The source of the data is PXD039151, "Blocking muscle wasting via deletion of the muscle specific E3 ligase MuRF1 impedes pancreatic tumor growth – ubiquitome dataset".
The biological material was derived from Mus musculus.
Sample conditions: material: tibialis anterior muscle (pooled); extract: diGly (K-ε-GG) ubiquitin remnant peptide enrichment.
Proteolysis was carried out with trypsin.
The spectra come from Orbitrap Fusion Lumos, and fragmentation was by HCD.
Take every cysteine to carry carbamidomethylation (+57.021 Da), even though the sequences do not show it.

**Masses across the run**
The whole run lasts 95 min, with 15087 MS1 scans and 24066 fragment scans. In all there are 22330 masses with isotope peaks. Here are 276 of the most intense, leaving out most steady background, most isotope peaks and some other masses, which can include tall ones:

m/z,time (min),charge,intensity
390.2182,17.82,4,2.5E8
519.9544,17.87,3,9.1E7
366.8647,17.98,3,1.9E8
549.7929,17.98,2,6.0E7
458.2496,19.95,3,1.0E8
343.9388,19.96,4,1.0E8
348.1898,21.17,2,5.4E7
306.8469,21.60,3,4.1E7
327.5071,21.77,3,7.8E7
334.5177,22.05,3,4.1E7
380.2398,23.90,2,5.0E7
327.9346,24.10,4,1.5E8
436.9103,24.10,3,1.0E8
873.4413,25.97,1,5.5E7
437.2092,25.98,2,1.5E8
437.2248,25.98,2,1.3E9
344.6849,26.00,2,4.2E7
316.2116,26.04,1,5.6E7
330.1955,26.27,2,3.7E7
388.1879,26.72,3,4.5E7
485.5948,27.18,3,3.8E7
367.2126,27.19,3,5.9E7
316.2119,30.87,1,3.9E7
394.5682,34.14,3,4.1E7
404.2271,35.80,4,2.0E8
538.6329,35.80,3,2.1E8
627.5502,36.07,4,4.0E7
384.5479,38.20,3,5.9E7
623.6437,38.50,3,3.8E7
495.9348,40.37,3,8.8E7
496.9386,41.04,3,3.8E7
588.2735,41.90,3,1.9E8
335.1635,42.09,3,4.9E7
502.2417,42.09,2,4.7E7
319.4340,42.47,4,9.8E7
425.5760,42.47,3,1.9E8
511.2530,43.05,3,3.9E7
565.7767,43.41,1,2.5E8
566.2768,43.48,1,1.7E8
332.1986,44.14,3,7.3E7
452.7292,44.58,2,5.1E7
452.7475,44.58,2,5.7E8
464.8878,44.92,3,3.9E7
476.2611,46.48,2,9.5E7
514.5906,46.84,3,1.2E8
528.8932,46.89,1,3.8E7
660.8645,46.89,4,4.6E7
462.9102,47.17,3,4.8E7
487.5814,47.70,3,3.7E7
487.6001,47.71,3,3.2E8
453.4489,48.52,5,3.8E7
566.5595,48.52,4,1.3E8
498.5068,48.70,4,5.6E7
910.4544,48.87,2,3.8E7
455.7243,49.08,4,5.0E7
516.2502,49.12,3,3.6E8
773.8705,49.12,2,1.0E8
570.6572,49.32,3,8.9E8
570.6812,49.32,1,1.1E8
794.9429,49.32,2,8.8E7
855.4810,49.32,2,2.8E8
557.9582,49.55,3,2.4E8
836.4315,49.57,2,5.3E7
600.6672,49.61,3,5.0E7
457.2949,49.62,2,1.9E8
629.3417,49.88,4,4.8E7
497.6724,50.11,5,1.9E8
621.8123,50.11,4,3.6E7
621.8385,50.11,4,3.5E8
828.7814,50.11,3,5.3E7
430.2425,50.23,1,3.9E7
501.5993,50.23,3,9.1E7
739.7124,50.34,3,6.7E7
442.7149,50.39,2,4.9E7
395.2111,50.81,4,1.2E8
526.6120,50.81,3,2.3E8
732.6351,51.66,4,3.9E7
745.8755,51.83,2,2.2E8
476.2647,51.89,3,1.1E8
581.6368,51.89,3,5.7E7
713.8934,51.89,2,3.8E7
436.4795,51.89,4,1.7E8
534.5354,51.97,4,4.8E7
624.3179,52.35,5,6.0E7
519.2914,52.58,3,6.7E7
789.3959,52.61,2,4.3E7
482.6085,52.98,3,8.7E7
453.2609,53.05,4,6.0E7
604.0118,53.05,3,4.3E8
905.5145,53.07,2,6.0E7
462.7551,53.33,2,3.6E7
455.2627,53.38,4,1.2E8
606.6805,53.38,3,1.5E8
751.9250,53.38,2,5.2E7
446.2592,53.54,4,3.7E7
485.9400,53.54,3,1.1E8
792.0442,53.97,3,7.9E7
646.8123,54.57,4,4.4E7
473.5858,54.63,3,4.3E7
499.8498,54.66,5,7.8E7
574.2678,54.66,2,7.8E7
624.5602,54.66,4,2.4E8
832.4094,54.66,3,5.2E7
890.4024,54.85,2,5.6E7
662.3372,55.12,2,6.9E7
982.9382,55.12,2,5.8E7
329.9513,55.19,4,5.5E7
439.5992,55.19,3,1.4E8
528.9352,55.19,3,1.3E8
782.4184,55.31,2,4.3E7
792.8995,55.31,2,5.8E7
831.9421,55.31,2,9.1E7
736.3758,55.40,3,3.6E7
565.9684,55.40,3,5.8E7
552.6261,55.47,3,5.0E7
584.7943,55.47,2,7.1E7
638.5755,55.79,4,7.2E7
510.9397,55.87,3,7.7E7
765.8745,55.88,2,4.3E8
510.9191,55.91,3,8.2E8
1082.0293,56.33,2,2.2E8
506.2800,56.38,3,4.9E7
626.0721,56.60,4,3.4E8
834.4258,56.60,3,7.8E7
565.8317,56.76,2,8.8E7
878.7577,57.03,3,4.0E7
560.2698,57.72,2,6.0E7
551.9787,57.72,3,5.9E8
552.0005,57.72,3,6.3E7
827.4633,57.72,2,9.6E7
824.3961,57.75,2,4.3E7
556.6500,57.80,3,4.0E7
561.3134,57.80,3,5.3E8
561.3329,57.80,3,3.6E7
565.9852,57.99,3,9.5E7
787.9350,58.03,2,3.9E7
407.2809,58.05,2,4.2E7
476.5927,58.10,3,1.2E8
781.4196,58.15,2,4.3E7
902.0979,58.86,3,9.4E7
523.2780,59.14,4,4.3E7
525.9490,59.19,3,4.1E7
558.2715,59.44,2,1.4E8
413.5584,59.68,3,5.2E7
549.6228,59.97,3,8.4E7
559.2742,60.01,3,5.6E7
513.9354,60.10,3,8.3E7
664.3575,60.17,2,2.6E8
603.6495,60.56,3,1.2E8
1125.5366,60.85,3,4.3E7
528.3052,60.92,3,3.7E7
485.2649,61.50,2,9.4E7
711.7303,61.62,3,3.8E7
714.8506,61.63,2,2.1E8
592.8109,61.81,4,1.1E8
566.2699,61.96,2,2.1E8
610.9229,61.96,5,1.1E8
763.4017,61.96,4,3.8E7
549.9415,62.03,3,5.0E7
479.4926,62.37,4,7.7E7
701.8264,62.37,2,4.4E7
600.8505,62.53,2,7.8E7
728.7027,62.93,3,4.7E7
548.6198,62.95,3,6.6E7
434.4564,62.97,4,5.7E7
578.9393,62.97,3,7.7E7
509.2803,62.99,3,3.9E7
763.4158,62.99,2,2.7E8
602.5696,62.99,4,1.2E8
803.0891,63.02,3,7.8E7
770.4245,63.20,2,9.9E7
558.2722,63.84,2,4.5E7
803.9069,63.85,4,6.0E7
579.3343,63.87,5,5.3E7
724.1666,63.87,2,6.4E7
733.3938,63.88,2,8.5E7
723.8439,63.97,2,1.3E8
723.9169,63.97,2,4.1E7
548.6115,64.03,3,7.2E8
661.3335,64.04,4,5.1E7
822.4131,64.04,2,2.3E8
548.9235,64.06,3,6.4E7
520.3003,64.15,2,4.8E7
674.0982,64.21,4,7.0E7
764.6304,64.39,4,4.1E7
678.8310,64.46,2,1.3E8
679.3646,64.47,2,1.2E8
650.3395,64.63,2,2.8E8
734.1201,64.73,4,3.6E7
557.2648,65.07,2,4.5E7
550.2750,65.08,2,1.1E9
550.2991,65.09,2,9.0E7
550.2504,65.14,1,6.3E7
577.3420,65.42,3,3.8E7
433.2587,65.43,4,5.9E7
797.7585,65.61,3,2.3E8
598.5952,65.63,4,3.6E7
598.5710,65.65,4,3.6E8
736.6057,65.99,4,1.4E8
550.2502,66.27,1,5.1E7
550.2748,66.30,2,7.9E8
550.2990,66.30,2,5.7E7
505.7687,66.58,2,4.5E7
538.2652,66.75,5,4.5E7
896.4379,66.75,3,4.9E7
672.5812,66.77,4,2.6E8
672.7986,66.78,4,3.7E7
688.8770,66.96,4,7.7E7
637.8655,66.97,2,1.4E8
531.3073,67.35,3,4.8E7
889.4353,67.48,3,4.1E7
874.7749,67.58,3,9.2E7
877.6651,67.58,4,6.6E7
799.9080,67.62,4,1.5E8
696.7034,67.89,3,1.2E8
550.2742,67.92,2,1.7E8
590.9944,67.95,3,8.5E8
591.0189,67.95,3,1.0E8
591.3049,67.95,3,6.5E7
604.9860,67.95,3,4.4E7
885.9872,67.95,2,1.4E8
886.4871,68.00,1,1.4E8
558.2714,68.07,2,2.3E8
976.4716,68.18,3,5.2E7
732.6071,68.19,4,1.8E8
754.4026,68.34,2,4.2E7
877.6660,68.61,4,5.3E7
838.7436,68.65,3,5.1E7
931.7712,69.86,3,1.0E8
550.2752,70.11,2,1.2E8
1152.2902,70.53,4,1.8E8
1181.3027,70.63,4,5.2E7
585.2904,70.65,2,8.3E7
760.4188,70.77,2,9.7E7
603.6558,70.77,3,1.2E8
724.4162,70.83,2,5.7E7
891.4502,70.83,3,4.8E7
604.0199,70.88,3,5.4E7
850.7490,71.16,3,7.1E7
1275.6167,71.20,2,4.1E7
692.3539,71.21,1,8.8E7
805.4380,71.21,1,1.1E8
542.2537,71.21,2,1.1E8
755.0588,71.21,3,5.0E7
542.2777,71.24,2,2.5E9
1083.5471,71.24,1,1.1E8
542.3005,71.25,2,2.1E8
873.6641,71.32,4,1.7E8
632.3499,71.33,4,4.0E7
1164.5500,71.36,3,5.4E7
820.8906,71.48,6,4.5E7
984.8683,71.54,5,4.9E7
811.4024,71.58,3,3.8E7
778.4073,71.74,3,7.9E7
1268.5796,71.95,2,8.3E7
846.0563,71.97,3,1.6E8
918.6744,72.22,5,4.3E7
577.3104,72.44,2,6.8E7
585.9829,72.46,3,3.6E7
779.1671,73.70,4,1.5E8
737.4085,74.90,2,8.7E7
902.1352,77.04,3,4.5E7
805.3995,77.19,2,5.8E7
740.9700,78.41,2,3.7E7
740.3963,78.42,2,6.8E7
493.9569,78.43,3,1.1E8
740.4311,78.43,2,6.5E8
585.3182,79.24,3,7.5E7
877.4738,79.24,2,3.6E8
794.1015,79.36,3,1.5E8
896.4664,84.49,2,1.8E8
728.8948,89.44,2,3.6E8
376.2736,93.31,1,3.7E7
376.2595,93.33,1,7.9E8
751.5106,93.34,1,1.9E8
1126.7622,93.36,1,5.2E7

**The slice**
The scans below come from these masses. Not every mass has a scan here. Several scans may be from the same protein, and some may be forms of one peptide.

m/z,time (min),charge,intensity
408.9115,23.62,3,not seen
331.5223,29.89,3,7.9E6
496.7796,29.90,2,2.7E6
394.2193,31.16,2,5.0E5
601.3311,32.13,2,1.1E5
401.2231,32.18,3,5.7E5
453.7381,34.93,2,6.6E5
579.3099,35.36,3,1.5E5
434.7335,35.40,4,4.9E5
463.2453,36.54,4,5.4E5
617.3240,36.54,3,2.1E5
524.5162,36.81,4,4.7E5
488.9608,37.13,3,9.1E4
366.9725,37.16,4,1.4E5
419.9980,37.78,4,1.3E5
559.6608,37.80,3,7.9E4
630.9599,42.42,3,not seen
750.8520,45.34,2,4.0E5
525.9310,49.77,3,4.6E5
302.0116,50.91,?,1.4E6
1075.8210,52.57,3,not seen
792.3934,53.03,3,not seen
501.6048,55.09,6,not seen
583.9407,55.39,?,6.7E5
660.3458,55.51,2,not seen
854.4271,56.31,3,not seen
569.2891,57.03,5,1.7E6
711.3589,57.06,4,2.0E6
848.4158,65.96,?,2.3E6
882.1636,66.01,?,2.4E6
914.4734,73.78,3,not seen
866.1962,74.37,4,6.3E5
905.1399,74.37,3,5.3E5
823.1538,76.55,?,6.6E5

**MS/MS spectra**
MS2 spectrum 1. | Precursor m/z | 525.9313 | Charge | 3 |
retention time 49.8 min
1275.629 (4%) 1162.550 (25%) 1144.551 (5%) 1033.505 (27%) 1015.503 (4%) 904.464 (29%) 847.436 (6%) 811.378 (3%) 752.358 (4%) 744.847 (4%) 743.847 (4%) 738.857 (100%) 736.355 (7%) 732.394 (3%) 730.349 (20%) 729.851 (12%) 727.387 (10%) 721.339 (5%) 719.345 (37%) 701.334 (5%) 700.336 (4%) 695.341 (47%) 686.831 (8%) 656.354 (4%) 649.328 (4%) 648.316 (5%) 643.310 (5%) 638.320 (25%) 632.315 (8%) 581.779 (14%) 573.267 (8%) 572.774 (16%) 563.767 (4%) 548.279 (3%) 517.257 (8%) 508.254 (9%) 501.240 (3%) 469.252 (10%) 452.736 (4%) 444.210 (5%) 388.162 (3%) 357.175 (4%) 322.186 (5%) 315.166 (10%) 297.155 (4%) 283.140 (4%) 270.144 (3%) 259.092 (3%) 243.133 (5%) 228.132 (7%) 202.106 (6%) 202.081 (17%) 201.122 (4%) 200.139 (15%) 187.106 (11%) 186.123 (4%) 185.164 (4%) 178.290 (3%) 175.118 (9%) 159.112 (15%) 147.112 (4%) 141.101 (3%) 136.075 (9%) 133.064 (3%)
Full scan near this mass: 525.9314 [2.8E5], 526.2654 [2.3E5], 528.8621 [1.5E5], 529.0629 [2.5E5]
Peak assignments:
y1	175.118
y2	322.186
y3	469.252
y4	632.315
y5	719.345
y6	847.436
y7	904.464
y7++	452.736
y8	1033.505
y8++	517.257
y9	1162.550
y9++	581.779
y10	1275.629
y10++	638.320
y11++	695.341
y12++	738.857
b2	187.106
b12++	701.334
y8-H2O	1015.503
y8-H2O++	508.254
y9-H2O++	572.774
y9-NH3++	573.267
y11-NH3++	686.831
y12-H2O++	729.851
y12-NH3++	730.349
b3-H2O	283.140
a2	159.112
int GK	186.123
int NL-CO	200.139
int SN	202.081
int NL	228.132
int LE	243.133
int EE	259.092
int SNL-H2O	297.155
int SNL	315.166
int NLE	357.175
int SNLE	444.210
immonium Y	136.075
First choice: VSNLEEGKSYFFR (99%)
Protein: Titin (Ttn, A2ASS6)

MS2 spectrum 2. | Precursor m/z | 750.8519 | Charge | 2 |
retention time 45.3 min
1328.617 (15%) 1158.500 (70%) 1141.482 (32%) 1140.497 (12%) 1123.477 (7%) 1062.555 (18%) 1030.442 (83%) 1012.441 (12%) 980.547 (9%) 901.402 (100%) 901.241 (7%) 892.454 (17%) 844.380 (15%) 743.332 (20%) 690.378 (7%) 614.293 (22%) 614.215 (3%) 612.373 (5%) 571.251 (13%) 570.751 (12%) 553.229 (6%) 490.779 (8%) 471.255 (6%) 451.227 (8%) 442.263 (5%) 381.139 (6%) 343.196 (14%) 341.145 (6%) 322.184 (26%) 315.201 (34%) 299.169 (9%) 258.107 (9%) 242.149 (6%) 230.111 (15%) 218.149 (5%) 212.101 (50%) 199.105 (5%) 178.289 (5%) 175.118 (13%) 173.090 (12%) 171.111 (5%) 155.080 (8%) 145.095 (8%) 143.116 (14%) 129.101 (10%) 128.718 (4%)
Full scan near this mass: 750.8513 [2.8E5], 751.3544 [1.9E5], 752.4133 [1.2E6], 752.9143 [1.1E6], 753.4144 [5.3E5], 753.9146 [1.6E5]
Peak assignments:
y1	175.118
y2	322.184
y3	451.227
y4	614.293
y5	743.332
y6	844.380
y7	901.402
y8	1030.442
y9	1158.500
y11	1328.617
b2	173.090
b3	230.111
b4	343.196
b5	471.255
y8-H2O	1012.441
y9-H2O	1140.497
y9-NH3	1141.482
y9-H2O++	570.751
b2-H2O	155.080
b3-H2O	212.101
a2	145.095
a4	315.201
int GL-CO	143.116
int GL	171.111
int LQ	242.149
int QE	258.107
int GLQ	299.169
y9-H2O++ isotope	571.251
First choice: ATGLQEGTEYEFR (99%)
Protein: Titin (Ttn, A2ASS6)

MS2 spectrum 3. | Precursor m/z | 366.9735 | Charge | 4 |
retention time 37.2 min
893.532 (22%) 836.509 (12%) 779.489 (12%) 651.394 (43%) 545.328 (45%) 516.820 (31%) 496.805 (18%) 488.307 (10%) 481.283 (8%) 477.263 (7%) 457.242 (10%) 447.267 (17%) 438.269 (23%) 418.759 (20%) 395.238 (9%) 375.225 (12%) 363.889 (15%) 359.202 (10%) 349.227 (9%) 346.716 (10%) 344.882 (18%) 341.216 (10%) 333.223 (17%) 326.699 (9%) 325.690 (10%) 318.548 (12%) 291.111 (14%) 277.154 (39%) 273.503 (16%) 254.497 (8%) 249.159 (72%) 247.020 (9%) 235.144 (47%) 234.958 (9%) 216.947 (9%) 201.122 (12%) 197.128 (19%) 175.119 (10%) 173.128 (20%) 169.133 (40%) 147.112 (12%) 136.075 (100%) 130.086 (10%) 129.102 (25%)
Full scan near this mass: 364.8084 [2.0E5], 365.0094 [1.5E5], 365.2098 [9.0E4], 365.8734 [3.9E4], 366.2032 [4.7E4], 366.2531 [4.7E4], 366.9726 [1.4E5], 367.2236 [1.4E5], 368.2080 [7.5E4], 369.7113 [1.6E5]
Peak assignments:
y1	147.112
y3	341.216
y4	438.269
y6	651.394
y7	893.532
y7++	447.267
y8++	496.805
y9++	545.328
y9+++	363.889
b2	277.154
y1-H2O	129.102
y1-NH3	130.086
a2	249.159
int VP-CO	169.133
int VP	197.128
immonium Y	136.075
First choice: LYVPVK(+114.04)GRPPPK (99%)
Protein: Titin (Ttn, A2ASS6)

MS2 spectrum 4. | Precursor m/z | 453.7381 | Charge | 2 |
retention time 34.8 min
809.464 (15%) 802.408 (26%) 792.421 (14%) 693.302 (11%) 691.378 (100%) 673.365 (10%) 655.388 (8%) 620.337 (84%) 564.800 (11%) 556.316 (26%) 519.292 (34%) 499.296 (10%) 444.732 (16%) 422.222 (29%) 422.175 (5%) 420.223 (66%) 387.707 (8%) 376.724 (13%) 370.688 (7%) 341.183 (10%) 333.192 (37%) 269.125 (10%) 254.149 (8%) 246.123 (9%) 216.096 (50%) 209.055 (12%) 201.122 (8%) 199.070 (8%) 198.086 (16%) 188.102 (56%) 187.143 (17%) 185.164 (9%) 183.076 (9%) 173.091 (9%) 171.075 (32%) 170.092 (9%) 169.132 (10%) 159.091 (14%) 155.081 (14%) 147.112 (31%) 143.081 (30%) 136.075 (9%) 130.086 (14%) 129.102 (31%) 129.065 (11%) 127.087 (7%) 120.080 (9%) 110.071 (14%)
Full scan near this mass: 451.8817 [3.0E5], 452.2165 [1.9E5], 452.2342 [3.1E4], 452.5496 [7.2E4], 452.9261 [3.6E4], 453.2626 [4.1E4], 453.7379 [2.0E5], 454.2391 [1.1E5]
Peak assignments:
y1	147.112
y2	333.192
y3	420.223
y4	519.292
y5	620.337
y6	691.378
y7	792.421
b2	216.096
y1-H2O	129.102
y1-NH3	130.086
y6-H2O	673.365
y7-H2O++	387.707
b2-H2O	198.086
b2-NH3	199.070
b3-H2O	269.125
a2	188.102
precursor-H2O++	444.732
int TA-H2O	155.081
int TA	173.091
int TV	201.122
immonium W	159.091
First choice: NTATVSWK (99%)
Protein: Titin (Ttn, A2ASS6)

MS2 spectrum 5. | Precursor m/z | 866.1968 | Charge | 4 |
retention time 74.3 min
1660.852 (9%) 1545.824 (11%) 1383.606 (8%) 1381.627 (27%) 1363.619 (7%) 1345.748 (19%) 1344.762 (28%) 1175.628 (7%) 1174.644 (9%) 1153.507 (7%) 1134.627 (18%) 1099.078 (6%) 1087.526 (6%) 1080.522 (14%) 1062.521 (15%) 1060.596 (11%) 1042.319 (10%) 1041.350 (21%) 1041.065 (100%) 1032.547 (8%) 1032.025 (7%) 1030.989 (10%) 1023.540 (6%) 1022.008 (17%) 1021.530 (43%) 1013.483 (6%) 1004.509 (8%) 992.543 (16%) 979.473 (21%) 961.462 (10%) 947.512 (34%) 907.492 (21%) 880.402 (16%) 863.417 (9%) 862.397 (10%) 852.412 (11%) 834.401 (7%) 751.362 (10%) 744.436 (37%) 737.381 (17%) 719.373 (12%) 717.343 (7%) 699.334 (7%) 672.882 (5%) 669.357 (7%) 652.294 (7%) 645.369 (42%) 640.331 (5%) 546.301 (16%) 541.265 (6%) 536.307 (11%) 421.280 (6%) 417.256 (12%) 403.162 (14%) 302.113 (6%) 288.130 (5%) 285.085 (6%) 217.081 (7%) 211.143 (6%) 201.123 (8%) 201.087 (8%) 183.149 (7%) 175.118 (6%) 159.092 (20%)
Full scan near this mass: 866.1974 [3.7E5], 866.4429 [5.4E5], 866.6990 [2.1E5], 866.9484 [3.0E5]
Peak assignments:
y1	175.118
y2	417.256
y3	546.301
y4	645.369
y5	744.436
y6	907.492
y7	1021.530
y8	1134.627
y10	1344.762
y10++	672.882
y13	1545.824
y14	1660.852
y17++	992.543
y18++	1041.065
b7	717.343
b8	880.402
b9	979.473
b10	1080.522
b12	1381.627
y7-NH3	1004.509
y18-NH3++	1032.547
b5-H2O	541.265
b7-H2O	699.334
b8-H2O	862.397
b9-H2O	961.462
b10-H2O	1062.521
b12-H2O	1363.619
a2	201.123
a8	852.412
int PI-CO	183.149
int PI	211.143
int WD	302.113
int TWD	403.162
int PPII	421.280
int PPIID	536.307
immonium W	159.092
First choice: EVSKDSAYVTWDPPIIDGGSPIINYVVEK(+114.04)R (99%)
Protein: Titin (Ttn, A2ASS6)

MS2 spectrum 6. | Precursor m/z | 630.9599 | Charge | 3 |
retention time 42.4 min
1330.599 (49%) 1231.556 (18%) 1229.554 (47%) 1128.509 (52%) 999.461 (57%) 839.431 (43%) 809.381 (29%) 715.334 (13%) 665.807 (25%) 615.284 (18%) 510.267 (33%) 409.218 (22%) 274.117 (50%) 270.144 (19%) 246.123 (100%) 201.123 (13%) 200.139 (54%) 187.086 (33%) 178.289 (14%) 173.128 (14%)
Peak assignments:
y3	409.218
y4	510.267
y6	839.431
y7	999.461
y8	1128.509
y9	1229.554
y9++	615.284
y10	1330.599
y10++	665.807
y11++	715.334
y13++	809.381
b2	274.117
a2	246.123
int TV-CO	173.128
int TV	201.123
First choice: SWSTVTTECSK(+114.04)TSFR (99%)
Protein: Titin (Ttn, A2ASS6)

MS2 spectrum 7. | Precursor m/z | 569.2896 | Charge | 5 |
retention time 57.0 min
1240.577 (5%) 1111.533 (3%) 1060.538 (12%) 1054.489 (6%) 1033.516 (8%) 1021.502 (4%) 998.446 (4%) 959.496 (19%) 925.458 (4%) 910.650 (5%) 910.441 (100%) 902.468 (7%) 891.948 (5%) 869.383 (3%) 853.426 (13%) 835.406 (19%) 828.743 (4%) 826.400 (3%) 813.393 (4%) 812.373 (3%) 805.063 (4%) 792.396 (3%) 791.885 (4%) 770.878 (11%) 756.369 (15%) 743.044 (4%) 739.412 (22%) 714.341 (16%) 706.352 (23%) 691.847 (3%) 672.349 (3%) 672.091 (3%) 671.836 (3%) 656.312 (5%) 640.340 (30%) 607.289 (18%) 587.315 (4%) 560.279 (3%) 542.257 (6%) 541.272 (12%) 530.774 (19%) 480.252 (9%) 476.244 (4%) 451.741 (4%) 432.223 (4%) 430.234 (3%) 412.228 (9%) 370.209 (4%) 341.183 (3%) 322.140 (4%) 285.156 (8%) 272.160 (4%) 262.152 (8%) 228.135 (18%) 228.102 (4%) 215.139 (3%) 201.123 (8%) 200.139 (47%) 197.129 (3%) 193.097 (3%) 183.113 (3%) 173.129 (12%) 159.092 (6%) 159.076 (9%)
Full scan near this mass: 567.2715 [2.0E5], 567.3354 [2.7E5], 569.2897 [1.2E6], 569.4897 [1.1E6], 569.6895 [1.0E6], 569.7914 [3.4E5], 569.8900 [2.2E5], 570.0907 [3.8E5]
Peak assignments:
y3	412.228
y4	541.272
y5	640.340
y6	739.412
y6++	370.209
y7	902.468
y7++	451.741
y8	959.496
y8++	480.252
y9	1060.538
y9++	530.774
y10++	587.315
y18++	1021.502
y20+++	743.044
y21+++	805.063
y22+++	828.743
b2	159.076
b5	430.234
b14++	714.341
b15++	770.878
b16++	835.406
b17++	891.948
b3-H2O	228.102
b4-H2O	341.183
b16-H2O++	826.400
int GGL	228.135
int ASL	272.160
int TGY	322.140
immonium W	159.092
First choice: SASLAWGKPHYDGGLEITGYVVEHQK (99%)
Protein: Titin (Ttn, A2ASS6)

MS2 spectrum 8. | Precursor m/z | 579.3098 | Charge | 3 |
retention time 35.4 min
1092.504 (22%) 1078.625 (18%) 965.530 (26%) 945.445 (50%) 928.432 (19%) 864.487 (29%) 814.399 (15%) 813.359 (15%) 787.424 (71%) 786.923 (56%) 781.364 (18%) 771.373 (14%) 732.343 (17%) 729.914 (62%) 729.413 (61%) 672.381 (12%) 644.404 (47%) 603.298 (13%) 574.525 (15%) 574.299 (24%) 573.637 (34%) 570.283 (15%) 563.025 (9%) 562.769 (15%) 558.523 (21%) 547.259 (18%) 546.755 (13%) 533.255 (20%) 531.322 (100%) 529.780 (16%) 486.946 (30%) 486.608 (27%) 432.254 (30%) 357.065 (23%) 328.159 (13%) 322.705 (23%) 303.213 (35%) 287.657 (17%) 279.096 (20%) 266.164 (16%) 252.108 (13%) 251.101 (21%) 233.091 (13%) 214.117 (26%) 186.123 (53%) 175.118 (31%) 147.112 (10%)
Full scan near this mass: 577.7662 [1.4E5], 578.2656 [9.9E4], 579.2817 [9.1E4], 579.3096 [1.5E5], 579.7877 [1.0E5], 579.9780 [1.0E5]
Peak assignments:
y1	175.118
y2	303.213
y3	432.254
y4	531.322
y4++	266.164
y5	644.404
y5++	322.705
y7	864.487
y8	965.530
y9	1078.625
y13++	729.413
y13+++	486.608
y14++	786.923
b2	279.096
b7	771.373
b10	1092.504
b10++	546.755
b11++	603.298
a2	251.101
int GGH	252.108
y13+++ isotope	486.946
y13++ isotope	729.914
y14++ isotope	787.424
First choice: YDGGHKLTGYIVEKR (99%)
Protein: Titin (Ttn, A2ASS6)

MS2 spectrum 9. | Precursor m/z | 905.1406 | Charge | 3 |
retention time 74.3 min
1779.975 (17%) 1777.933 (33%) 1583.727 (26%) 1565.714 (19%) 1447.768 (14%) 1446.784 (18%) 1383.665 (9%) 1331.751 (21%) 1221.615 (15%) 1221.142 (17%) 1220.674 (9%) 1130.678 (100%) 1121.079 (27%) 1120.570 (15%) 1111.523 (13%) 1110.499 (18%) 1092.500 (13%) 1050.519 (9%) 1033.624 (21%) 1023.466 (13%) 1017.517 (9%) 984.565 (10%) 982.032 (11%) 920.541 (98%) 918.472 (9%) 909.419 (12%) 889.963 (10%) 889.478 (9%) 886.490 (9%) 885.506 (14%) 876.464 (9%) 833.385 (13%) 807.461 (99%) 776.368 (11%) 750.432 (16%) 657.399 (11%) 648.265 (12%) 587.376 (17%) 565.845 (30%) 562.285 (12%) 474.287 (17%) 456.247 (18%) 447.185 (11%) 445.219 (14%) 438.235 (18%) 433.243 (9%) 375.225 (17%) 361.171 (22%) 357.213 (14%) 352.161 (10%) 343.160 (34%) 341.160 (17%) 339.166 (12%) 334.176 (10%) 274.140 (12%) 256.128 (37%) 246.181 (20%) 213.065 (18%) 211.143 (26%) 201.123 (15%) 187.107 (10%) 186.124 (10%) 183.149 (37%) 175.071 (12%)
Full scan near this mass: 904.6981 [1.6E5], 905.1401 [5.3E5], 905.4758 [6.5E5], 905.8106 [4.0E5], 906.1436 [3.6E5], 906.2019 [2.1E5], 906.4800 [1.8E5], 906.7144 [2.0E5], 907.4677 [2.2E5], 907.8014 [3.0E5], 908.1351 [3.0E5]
Peak assignments:
y2	246.181
y3	375.225
y4	474.287
y5	587.376
y6	750.432
y7	807.461
y8	920.541
y9	1033.624
y10	1130.678
y10++	565.845
y13	1331.751
y14	1446.784
y17	1777.933
y17++	889.478
y19++	982.032
b2	175.071
b3	274.140
b4	361.171
b16	1583.727
b22++	1120.570
y3-H2O	357.213
b3-H2O	256.128
b4-H2O	343.160
b5-H2O	456.247
b9-H2O	918.472
b16-H2O	1565.714
int PI-CO	183.149
int GK	186.124
int SV	187.107
int SL	201.123
int PI	211.143
int IGY	334.176
int GYLV	433.243
int PAYD	447.185
int PIIGYL	657.399
b22++ isotope	1121.079
First choice: SSVSLSW(+3.99)GKPAYDGGSPIIGYLVEVK (85%) / anything else (15%)
Protein: Titin (Ttn, A2ASS6)

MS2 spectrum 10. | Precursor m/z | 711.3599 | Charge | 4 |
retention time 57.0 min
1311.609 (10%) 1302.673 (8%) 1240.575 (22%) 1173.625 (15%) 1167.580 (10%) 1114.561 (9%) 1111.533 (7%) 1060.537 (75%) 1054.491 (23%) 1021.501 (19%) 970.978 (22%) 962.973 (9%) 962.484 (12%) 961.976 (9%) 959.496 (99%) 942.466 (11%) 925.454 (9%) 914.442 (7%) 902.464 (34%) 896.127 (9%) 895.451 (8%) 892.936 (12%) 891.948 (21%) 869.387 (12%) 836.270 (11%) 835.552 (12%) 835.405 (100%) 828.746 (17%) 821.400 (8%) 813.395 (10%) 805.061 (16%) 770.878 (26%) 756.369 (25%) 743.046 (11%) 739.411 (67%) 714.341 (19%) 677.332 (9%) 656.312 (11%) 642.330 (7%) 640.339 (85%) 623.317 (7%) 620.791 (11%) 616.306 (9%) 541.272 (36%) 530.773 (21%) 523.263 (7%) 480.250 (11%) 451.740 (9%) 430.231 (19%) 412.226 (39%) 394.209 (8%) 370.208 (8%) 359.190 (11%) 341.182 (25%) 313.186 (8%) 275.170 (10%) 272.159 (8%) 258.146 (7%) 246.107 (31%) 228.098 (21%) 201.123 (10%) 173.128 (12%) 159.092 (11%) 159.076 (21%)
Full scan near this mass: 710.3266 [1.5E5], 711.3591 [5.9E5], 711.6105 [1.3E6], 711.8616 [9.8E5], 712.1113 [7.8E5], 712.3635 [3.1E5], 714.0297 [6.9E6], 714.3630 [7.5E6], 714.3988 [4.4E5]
Same neutral mass as scan 7, at another charge and at about the same time. Shared peaks include that scan's y8, y8++, y9, y9++, y18++, y20+++, y21+++ and y22+++.
Peak assignments:
y2	275.170
y3	412.226
y4	541.272
y5	640.339
y6	739.411
y6++	370.208
y7	902.464
y7++	451.740
y8	959.496
y8++	480.250
y9	1060.537
y9++	530.773
y10	1173.625
y11	1302.673
y18++	1021.501
y20+++	743.046
y21+++	805.061
y22+++	828.746
y24+++	895.451
b2	159.076
b3	246.107
b4	359.190
b5	430.231
b6	616.306
b14++	714.341
b15++	770.878
b16++	835.405
b17++	891.948
b18++	942.466
b19++	970.978
y2-NH3	258.146
y4-H2O	523.263
y5-NH3	623.317
b3-H2O	228.098
b4-H2O	341.182
b19-H2O++	961.976
int SL-CO	173.128
int SL	201.123
int ASL	272.159
immonium W	159.092
b19-H2O++ isotope	962.484
First choice: SASLAWGKPHYDGGLEITGYVVEHQK (99%)
Protein: Titin (Ttn, A2ASS6)

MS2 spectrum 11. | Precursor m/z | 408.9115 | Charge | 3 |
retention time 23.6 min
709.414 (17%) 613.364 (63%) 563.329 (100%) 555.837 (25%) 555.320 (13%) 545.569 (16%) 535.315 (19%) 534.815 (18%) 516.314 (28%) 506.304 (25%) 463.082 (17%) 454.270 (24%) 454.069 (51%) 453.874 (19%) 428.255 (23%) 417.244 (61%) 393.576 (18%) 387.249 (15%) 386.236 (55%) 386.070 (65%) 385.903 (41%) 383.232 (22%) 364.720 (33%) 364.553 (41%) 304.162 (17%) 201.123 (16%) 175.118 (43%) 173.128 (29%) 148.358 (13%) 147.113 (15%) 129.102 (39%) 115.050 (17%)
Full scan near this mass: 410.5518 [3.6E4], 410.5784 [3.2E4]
Peak assignments:
y1	175.118
y2	304.162
y3	417.244
y4	516.314
y5	613.364
y6++	428.255
y7++	506.304
y8++	563.329
b5	709.414
First choice: VNRK(+114.04)PVIER (99%)
Protein: Titin (Ttn, A2ASS6)

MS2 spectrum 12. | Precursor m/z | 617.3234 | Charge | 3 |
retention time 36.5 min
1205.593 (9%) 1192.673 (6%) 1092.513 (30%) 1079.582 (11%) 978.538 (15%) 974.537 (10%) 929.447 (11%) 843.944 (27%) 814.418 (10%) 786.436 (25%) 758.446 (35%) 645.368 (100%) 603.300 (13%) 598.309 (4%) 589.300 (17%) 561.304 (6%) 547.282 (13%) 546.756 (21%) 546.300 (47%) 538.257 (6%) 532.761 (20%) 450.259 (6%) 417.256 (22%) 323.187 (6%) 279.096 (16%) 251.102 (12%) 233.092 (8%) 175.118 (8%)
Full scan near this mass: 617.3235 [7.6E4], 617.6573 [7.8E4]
Compared with scan 8, this peptide measures about 114.04 Da heavier. Shared peaks include scan 8's b2, b10, b10++, b11++ and y1. Moved by the same mass, divided by the ion's charge: scan 8's y2 to 417.256, y3 to 546.300, y4 to 645.368, y4++ to 323.187, y5 to 758.446.
Peak assignments:
y1	175.118
y2	417.256
y3	546.300
y4	645.368
y4++	323.187
y5	758.446
y7	978.538
y8	1079.582
y9	1192.673
y13++	786.436
y14++	843.944
b2	279.096
b9	929.447
b10	1092.513
b10++	546.756
b11	1205.593
b11++	603.300
a2	251.102
First choice: YDGGHKLTGYIVEK(+114.04)R (99%)
Protein: Titin (Ttn, A2ASS6)

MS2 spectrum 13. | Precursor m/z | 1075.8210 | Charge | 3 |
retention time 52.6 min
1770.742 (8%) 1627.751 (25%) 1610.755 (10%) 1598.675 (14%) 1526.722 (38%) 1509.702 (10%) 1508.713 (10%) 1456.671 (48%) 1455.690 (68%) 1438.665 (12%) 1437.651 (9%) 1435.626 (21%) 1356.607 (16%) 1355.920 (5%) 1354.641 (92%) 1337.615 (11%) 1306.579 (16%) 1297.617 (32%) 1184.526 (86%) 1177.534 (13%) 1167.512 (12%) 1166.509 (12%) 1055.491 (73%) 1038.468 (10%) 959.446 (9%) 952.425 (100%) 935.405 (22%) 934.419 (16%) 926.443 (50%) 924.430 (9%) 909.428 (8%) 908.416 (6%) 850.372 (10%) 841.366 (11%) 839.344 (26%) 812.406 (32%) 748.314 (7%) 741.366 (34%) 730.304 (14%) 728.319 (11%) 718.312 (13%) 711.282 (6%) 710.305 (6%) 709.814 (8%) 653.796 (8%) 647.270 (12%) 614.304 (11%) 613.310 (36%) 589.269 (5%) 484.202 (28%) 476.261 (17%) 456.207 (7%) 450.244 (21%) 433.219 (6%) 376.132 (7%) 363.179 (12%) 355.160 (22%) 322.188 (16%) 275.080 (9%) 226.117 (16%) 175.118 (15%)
Peak assignments:
y1	175.118
y2	322.188
y3	450.244
y4	613.310
y5	741.366
y6	812.406
y7	926.443
y8	1055.491
y9	1184.526
y10	1297.617
y11	1354.641
y12	1455.690
y13	1526.722
y14	1627.751
b2	275.080
b3	376.132
b6	711.282
b7	839.344
b8	952.425
b10	1177.534
b10++	589.269
b11	1306.579
b11++	653.796
b12	1435.626
b12++	718.312
b13	1598.675
b14++	850.372
b15	1770.742
y3-NH3	433.219
y7-NH3	909.428
y8-NH3	1038.468
y9-H2O	1166.509
y9-NH3	1167.512
y11-NH3	1337.615
y12-H2O	1437.651
y12-NH3	1438.665
y13-H2O	1508.713
y13-NH3	1509.702
y14-NH3	1610.755
b8-H2O	934.419
b8-NH3	935.405
b12-NH3++	709.814
b14-H2O++	841.366
a8	924.430
int PQ	226.117
int PQE	355.160
int PHQ	363.179
int PHQI	476.261
int PQEE	484.202
int PQEEY	647.270
int PQEEYT	748.314
First choice: CNTTPHQIPQEEYTATGLEENAQYQFR (99%)
Protein: Titin (Ttn, A2ASS6)

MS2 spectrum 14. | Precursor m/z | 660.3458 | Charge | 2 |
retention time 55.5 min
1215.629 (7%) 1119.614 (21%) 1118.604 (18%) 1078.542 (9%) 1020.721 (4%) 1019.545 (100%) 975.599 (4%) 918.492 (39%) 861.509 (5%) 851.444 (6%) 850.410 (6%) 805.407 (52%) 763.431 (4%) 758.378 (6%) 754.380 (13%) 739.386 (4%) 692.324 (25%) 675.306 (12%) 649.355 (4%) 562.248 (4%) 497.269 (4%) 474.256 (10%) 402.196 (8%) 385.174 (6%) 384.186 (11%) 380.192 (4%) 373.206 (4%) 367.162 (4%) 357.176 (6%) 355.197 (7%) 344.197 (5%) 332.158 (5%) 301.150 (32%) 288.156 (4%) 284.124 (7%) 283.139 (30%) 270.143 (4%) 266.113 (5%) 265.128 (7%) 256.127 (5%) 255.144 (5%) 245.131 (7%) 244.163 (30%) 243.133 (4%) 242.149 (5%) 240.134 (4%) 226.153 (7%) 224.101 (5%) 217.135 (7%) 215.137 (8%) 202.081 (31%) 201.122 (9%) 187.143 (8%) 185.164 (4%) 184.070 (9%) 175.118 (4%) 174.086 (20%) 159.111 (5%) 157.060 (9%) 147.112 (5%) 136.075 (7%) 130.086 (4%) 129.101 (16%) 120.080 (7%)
Peak assignments:
y1	147.112
y2	244.163
y3	373.206
y4	474.256
y5	692.324
y6	805.407
y7	918.492
y8	1019.545
y9	1118.604
b2	202.081
b3	301.150
b4	402.196
y1-H2O	129.101
y1-NH3	130.086
y2-H2O	226.153
y3-H2O	355.197
y5-NH3	675.306
b2-H2O	184.070
b3-H2O	283.139
b3-NH3	284.124
b4-H2O	384.186
b4-NH3	385.174
b5-H2O	497.269
a2	174.086
int TL-CO	187.143
int VT	201.122
int TL	215.137
int SVT-H2O	270.143
int SVT	288.156
int IW(+31.99)	332.158
int IW(+31.99)TE	562.248
y9 isotope	1119.614
First choice: NSVTLIW(+31.99)TEPK (90%)
Protein: Titin (Ttn, A2ASS6)

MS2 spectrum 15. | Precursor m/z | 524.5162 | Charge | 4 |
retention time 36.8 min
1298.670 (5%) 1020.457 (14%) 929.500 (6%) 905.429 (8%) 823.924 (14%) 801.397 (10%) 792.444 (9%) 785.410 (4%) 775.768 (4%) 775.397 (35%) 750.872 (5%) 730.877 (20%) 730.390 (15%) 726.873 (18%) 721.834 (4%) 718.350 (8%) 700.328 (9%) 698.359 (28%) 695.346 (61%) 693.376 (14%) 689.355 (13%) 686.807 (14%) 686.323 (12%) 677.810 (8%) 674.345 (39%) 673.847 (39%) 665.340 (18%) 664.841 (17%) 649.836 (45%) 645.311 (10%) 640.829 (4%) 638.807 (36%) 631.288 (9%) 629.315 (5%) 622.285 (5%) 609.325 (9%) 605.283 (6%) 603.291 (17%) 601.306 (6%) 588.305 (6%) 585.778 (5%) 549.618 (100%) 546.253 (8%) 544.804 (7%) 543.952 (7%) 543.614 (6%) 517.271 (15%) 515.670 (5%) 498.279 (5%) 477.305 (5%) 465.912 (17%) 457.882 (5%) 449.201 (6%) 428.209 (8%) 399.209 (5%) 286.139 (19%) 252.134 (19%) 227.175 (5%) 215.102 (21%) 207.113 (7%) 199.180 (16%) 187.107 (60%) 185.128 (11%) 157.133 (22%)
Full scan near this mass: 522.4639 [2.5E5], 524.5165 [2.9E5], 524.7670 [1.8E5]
Peak assignments:
y4	477.305
y6	693.376
y7	792.444
y8	929.500
y11++	601.306
y12	1298.670
y12++	649.836
y13++	698.359
y13+++	465.912
y14++	726.873
y15++	775.397
y15+++	517.271
y16++	823.924
y16+++	549.618
b2	215.102
b3	286.139
b4	449.201
b5	546.253
b7	700.328
y12-H2O++	640.829
y13-H2O++	689.355
y14-NH3++	718.350
a2	187.107
int PPG	252.134
First choice: DVAYPPGPPSNAHVTDTTKK (99%)
Protein: Titin (Ttn, A2ASS6)

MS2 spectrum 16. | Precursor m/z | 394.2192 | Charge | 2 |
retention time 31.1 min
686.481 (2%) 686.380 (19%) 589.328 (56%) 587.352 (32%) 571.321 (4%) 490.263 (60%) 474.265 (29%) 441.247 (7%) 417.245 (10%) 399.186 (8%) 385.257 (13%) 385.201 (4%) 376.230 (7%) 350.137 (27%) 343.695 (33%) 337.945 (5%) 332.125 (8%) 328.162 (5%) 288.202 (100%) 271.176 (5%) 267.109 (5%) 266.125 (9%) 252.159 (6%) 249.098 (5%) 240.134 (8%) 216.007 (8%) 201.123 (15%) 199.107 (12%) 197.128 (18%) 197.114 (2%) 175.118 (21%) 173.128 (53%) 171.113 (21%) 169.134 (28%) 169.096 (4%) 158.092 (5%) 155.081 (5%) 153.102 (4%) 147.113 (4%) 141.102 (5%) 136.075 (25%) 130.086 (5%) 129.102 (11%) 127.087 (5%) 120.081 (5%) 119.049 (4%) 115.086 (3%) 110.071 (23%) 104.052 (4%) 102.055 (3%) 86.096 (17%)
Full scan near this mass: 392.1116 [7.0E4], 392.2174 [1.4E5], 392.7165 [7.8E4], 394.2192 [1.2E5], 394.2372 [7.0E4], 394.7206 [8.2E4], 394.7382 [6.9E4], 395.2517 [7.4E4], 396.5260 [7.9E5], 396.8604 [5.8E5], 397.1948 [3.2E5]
Peak assignments:
y1	175.118
y2	288.202
y4	490.263
y5	589.328
y6	686.380
y6++	343.695
b2	199.107
y1-NH3	158.092
y2-NH3	271.176
y5-H2O	571.321
a2	171.113
int PV-CO	169.134
int PV	197.128
int PVSD	399.186
immonium L/I	86.096
First choice: TPVSDLR (99%)
Protein: Titin (Ttn, A2ASS6)

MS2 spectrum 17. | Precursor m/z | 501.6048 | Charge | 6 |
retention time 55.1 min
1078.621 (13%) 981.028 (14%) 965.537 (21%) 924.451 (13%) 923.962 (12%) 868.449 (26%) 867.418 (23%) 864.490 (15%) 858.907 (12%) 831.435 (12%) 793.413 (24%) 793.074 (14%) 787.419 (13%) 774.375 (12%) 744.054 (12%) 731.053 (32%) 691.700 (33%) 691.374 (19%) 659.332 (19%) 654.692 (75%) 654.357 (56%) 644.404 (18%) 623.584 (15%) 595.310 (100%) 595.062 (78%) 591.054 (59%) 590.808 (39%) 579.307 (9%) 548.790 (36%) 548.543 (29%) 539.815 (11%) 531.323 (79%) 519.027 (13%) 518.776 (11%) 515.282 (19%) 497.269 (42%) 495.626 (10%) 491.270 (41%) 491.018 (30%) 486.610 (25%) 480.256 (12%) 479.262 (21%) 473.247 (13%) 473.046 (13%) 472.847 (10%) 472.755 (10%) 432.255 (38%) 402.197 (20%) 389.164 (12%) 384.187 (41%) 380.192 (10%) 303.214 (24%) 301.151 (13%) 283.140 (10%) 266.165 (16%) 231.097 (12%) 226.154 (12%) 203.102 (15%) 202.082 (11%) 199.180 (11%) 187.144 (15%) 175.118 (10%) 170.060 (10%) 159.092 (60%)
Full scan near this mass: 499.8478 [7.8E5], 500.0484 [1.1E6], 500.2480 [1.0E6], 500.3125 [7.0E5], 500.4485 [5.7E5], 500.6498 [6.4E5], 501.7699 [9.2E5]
Compared with scan 8, this peptide measures about 1268.68 Da heavier. Recurring here: that scan's y3, y4, y4++, y5, y7, y8, y9 and y13+++.
Peak assignments:
y1	175.118
y2	303.214
y3	432.255
y4	531.323
y4++	266.165
y5	644.404
y7	864.490
y8	965.537
y9	1078.621
y9++	539.815
y13+++	486.610
y15++	868.449
y15+++	579.307
y17++	981.028
y17+++	654.357
y19+++	731.053
y20+++	793.074
b2	202.082
b3	301.151
b4	402.197
b5	515.282
b3-H2O	283.140
b4-H2O	384.187
b5-H2O	497.269
int TE-CO	203.102
int PK	226.154
int TE	231.097
immonium W	159.092
y17+++ isotope	654.692
y20+++ isotope	793.413
First choice: NSVTLIWTEPKYDGGHKLTGYIVEKR (99%)
Protein: Titin (Ttn, A2ASS6)

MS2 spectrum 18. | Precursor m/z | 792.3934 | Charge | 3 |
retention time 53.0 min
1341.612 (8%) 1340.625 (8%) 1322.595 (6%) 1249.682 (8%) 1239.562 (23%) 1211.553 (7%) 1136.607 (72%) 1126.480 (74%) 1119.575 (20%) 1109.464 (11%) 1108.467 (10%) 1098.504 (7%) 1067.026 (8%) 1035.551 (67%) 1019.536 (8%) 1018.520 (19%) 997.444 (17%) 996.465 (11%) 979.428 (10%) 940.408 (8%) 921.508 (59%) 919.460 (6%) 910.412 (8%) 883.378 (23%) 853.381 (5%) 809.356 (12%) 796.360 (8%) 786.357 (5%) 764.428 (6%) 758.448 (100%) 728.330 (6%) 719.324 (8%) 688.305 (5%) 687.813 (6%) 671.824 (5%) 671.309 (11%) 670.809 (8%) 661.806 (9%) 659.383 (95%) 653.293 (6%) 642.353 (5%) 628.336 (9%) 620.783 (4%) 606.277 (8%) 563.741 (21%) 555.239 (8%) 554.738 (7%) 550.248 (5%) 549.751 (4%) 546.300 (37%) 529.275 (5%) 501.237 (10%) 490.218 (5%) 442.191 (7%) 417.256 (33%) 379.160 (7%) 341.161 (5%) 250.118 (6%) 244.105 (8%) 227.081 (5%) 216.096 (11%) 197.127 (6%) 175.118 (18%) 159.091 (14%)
Peak assignments:
y1	175.118
y2	417.256
y3	546.300
y4	659.383
y5	758.448
y6	921.508
y7	1035.551
y8	1136.607
y9	1249.682
b2	244.105
b3	341.161
b7	796.360
b8	853.381
b9	910.412
b10	997.444
b11	1126.480
b11++	563.741
b12	1239.562
b13	1340.625
b13++	670.809
b15++	809.356
y3-NH3	529.275
y4-NH3	642.353
y7-NH3	1018.520
y8-NH3	1119.575
b10-H2O	979.428
b10-H2O++	490.218
b11-H2O	1108.467
b11-NH3	1109.464
b11-H2O++	554.738
b11-NH3++	555.239
b13-H2O	1322.595
b13-H2O++	661.806
b14-NH3++	719.324
int TN	216.096
int TNY	379.160
immonium W	159.091
b13++ isotope	671.309
First choice: WGPPKDDGGSEITNYVLEK(+114.04)R (99%)
Protein: Titin (Ttn, A2ASS6)

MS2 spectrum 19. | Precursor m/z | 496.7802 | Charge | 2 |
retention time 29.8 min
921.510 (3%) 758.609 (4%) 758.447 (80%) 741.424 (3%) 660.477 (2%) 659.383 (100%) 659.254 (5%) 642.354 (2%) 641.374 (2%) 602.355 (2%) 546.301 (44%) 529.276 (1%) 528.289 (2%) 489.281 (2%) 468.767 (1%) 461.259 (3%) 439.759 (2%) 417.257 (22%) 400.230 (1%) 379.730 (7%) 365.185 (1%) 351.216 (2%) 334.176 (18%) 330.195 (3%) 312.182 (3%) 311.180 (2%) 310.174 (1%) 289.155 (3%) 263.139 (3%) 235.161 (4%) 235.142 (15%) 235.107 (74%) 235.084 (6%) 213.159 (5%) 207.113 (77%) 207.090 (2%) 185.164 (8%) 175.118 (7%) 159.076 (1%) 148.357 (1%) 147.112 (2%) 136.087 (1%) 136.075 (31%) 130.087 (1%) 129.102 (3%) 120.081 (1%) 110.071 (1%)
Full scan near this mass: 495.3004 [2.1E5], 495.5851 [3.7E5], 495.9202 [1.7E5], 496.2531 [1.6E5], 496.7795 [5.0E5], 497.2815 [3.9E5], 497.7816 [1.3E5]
Peak assignments:
y1	175.118
y2	417.257
y3	546.301
y4	659.383
y4++	330.195
y5	758.447
y5++	379.730
y6	921.510
y6++	461.259
b2	235.107
b3	334.176
y2-NH3	400.230
y3-H2O	528.289
y3-NH3	529.276
y4-H2O	641.374
y4-NH3	642.354
y5-NH3	741.424
a2	207.113
int VL-CO	185.164
int VL	213.159
int YV-CO	235.142
int YV	263.139
immonium Y	136.075
First choice: AYVLEK(+114.04)R (99%)
Protein: Titin (Ttn, A2ASS6)

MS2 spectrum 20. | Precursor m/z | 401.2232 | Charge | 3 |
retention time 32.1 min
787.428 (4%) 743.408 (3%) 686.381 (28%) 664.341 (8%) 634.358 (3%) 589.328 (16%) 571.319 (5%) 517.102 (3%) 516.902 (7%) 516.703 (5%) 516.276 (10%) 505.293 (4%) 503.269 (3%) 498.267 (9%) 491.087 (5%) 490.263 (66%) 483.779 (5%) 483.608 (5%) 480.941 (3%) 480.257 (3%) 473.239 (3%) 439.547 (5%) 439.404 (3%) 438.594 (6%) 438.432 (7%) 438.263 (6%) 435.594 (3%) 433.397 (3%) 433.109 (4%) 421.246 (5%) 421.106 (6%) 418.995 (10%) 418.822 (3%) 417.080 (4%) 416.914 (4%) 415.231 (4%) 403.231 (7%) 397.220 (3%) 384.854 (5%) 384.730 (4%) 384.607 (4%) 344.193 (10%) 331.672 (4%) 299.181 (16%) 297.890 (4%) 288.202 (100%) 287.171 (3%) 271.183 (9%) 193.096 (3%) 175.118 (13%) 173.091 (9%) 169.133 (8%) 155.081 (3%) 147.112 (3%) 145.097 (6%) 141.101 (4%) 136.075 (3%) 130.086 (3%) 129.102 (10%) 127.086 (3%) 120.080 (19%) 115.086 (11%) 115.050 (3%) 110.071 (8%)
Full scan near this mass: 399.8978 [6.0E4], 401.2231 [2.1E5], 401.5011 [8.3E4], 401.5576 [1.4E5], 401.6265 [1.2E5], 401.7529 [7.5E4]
Compared with scan 16, this peptide measures about 414.22 Da heavier. Recurring here: that scan's y1, y2, y4, y5 and y6.
Peak assignments:
y1	175.118
y2	288.202
y3	403.231
y4	490.263
y5	589.328
y6	686.381
y7	787.428
b2	173.091
b3	415.231
b4	516.276
y5-H2O	571.319
b2-H2O	155.081
b3-H2O	397.220
b4-H2O	498.267
a2	145.097
int TK(+114.04)	344.193
First choice: ATK(+114.04)TPVSDLR (99%)
Protein: Titin (Ttn, A2ASS6)

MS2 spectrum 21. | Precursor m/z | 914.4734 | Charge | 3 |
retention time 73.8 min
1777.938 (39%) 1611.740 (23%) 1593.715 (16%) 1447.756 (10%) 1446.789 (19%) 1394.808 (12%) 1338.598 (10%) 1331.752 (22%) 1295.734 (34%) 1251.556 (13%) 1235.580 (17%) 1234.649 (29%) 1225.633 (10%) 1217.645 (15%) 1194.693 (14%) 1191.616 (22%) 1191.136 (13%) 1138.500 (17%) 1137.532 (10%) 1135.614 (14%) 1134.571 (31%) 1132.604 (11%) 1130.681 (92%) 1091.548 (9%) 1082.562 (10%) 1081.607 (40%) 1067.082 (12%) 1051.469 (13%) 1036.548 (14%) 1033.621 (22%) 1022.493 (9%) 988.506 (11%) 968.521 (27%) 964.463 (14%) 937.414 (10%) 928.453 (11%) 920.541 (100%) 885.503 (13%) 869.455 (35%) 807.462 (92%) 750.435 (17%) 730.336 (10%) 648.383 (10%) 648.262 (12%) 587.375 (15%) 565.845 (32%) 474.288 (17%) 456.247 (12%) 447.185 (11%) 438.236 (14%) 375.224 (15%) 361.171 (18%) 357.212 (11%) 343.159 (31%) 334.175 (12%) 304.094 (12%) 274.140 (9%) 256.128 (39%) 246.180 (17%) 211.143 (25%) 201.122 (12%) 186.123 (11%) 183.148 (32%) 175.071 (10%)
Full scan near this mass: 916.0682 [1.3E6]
Against scan 9, the neutral mass is about 28.00 Da heavier. The peaks in common include that scan's y7, y8, y9, y10, y10++, y13, y14 and y17. Shifted by that mass, divided by the ion's charge: scan 9's b16 to 1611.740, b22++ to 1134.571.
Peak assignments:
y2	246.180
y3	375.224
y4	474.288
y5	587.375
y6	750.435
y7	807.462
y8	920.541
y9	1033.621
y10	1130.681
y10++	565.845
y13	1331.752
y14	1446.789
y17	1777.938
y22++	1191.136
y23++	1234.649
b2	175.071
b3	274.140
b4	361.171
b9	964.463
b16	1611.740
b22++	1134.571
y3-H2O	357.212
y20-NH3++	1082.562
y23-H2O++	1225.633
b3-H2O	256.128
b4-H2O	343.159
b5-H2O	456.247
b16-H2O	1593.715
int PI-CO	183.148
int GK	186.123
int SL	201.122
int PI	211.143
int IGY	334.175
int PAYD	447.185
First choice: SSVSLSW(+31.99)GKPAYDGGSPIIGYLVEVK (80%) / anything else (20%)
Protein: Titin (Ttn, A2ASS6), if the peptide is right

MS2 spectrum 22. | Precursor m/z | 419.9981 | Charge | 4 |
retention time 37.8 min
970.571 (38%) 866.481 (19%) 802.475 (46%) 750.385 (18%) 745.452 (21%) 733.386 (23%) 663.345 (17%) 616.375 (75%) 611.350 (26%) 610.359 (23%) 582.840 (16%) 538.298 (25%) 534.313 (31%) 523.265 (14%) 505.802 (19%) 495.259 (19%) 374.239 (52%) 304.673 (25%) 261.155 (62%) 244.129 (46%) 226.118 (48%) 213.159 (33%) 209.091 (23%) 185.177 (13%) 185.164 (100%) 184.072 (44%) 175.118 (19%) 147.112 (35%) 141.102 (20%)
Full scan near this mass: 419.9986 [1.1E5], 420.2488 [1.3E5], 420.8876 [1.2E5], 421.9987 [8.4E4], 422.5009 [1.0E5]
Peak assignments:
y1	147.112
y2	261.155
y3	374.239
y4	616.375
y6	802.475
y8	970.571
y9++	534.313
y11++	611.350
b2	213.159
b6	610.359
y2-NH3	244.129
a2	185.164
First choice: VLDKPGPPASVK(+114.04)INK (99%)
Protein: Titin (Ttn, A2ASS6)

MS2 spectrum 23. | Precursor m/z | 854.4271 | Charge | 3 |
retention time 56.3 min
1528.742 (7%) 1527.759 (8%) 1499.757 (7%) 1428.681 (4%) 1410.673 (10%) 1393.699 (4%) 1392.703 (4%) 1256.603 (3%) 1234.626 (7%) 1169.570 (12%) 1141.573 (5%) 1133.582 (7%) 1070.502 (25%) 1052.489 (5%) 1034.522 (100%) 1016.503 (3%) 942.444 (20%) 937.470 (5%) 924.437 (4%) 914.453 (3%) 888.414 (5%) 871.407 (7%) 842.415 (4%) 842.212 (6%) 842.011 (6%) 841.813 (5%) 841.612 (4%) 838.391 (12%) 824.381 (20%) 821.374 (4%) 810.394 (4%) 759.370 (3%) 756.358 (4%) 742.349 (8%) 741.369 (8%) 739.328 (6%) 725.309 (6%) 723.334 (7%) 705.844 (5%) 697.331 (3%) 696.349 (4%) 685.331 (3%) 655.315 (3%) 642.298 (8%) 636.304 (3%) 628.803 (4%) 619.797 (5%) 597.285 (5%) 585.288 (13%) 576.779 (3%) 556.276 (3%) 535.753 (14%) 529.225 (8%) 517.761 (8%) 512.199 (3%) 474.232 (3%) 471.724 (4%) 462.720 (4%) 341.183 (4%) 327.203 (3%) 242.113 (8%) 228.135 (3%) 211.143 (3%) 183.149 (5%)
Peak assignments:
y5	636.304
y6	723.334
y7	824.381
y8	937.470
y9	1034.522
y9++	517.761
y10	1133.582
y11	1234.626
y13	1392.703
b4	474.232
b6	685.331
b7	871.407
b8	942.444
b8++	471.724
b9	1070.502
b9++	535.753
b10	1169.570
b10++	585.288
b11	1256.603
b11++	628.803
b13	1428.681
b14	1527.759
y9-H2O	1016.503
b8-H2O	924.437
b8-H2O++	462.720
b9-H2O	1052.489
b10-NH3++	576.779
b11-H2O++	619.797
b12-H2O++	655.315
b13-H2O	1410.673
b13-H2O++	705.844
a8	914.453
a10	1141.573
a14	1499.757
int PI-CO	183.149
int PI	211.143
int QV	228.135
int PNWAQV	696.349
y13 isotope	1393.699
First choice: ETSRPNWAQVSATVPITSCTVEK (99%)
Protein: Titin (Ttn, A2ASS6)

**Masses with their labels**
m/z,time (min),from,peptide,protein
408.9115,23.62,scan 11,VNRK(+114.04)PVIER,Ttn
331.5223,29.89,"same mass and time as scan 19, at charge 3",AYVLEK(+114.04)R,Ttn
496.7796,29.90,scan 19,AYVLEK(+114.04)R,Ttn
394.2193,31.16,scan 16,TPVSDLR,Ttn
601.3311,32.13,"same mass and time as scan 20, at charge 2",ATK(+114.04)TPVSDLR,Ttn
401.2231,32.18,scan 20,ATK(+114.04)TPVSDLR,Ttn
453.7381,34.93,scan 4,NTATVSWK,Ttn
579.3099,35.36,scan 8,YDGGHKLTGYIVEKR,Ttn
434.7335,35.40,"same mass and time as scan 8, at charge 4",YDGGHKLTGYIVEKR,Ttn
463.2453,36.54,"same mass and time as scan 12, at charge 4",YDGGHKLTGYIVEK(+114.04)R,Ttn
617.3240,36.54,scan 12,YDGGHKLTGYIVEK(+114.04)R,Ttn
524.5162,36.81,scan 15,DVAYPPGPPSNAHVTDTTKK,Ttn
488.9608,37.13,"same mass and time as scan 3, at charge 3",LYVPVK(+114.04)GRPPPK,Ttn
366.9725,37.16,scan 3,LYVPVK(+114.04)GRPPPK,Ttn
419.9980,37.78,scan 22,VLDKPGPPASVK(+114.04)INK,Ttn
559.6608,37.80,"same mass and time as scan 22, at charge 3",VLDKPGPPASVK(+114.04)INK,Ttn
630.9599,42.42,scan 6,SWSTVTTECSK(+114.04)TSFR,Ttn
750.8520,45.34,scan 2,ATGLQEGTEYEFR,Ttn
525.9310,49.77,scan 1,VSNLEEGKSYFFR,Ttn
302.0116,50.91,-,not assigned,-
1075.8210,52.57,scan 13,CNTTPHQIPQEEYTATGLEENAQYQFR,Ttn
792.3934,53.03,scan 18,WGPPKDDGGSEITNYVLEK(+114.04)R,Ttn
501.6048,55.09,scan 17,NSVTLIWTEPKYDGGHKLTGYIVEKR,Ttn
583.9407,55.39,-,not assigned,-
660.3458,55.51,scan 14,NSVTLIW(+31.99)TEPK,Ttn
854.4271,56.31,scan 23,ETSRPNWAQVSATVPITSCTVEK,Ttn
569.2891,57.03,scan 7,SASLAWGKPHYDGGLEITGYVVEHQK,Ttn
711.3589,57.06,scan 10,SASLAWGKPHYDGGLEITGYVVEHQK,Ttn
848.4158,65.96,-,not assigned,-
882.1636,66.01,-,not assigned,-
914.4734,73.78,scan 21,SSVSLSW(+31.99)GKPAYDGGSPIIGYLVEVK (uncertain),"Ttn, if the peptide is right"
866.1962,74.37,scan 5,EVSKDSAYVTWDPPIIDGGSPIINYVVEK(+114.04)R,Ttn
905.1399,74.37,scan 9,SSVSLSW(+3.99)GKPAYDGGSPIIGYLVEVK,Ttn
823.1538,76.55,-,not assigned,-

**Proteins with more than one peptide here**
- Scans 1, 2, 3, 4, 5, 6, 7, 8, 9, 10, 11, 12, 13, 14, 15, 16, 17, 18, 19, 20, 22 and 23: 20 peptides of Titin (Ttn, A2ASS6). These scans cover residues 21028-21054, 21174-21188, 21218-21240, 21326-21334, 21338-21350, 21392-21417, 21502-21513, 21586-21615, 21621-21648, 21886-21905, 22077-22102, 22295-22301, 22375-22382, 22410-22419 and 22457-22502 of its 35213 residues. Scan 21 may belong here too.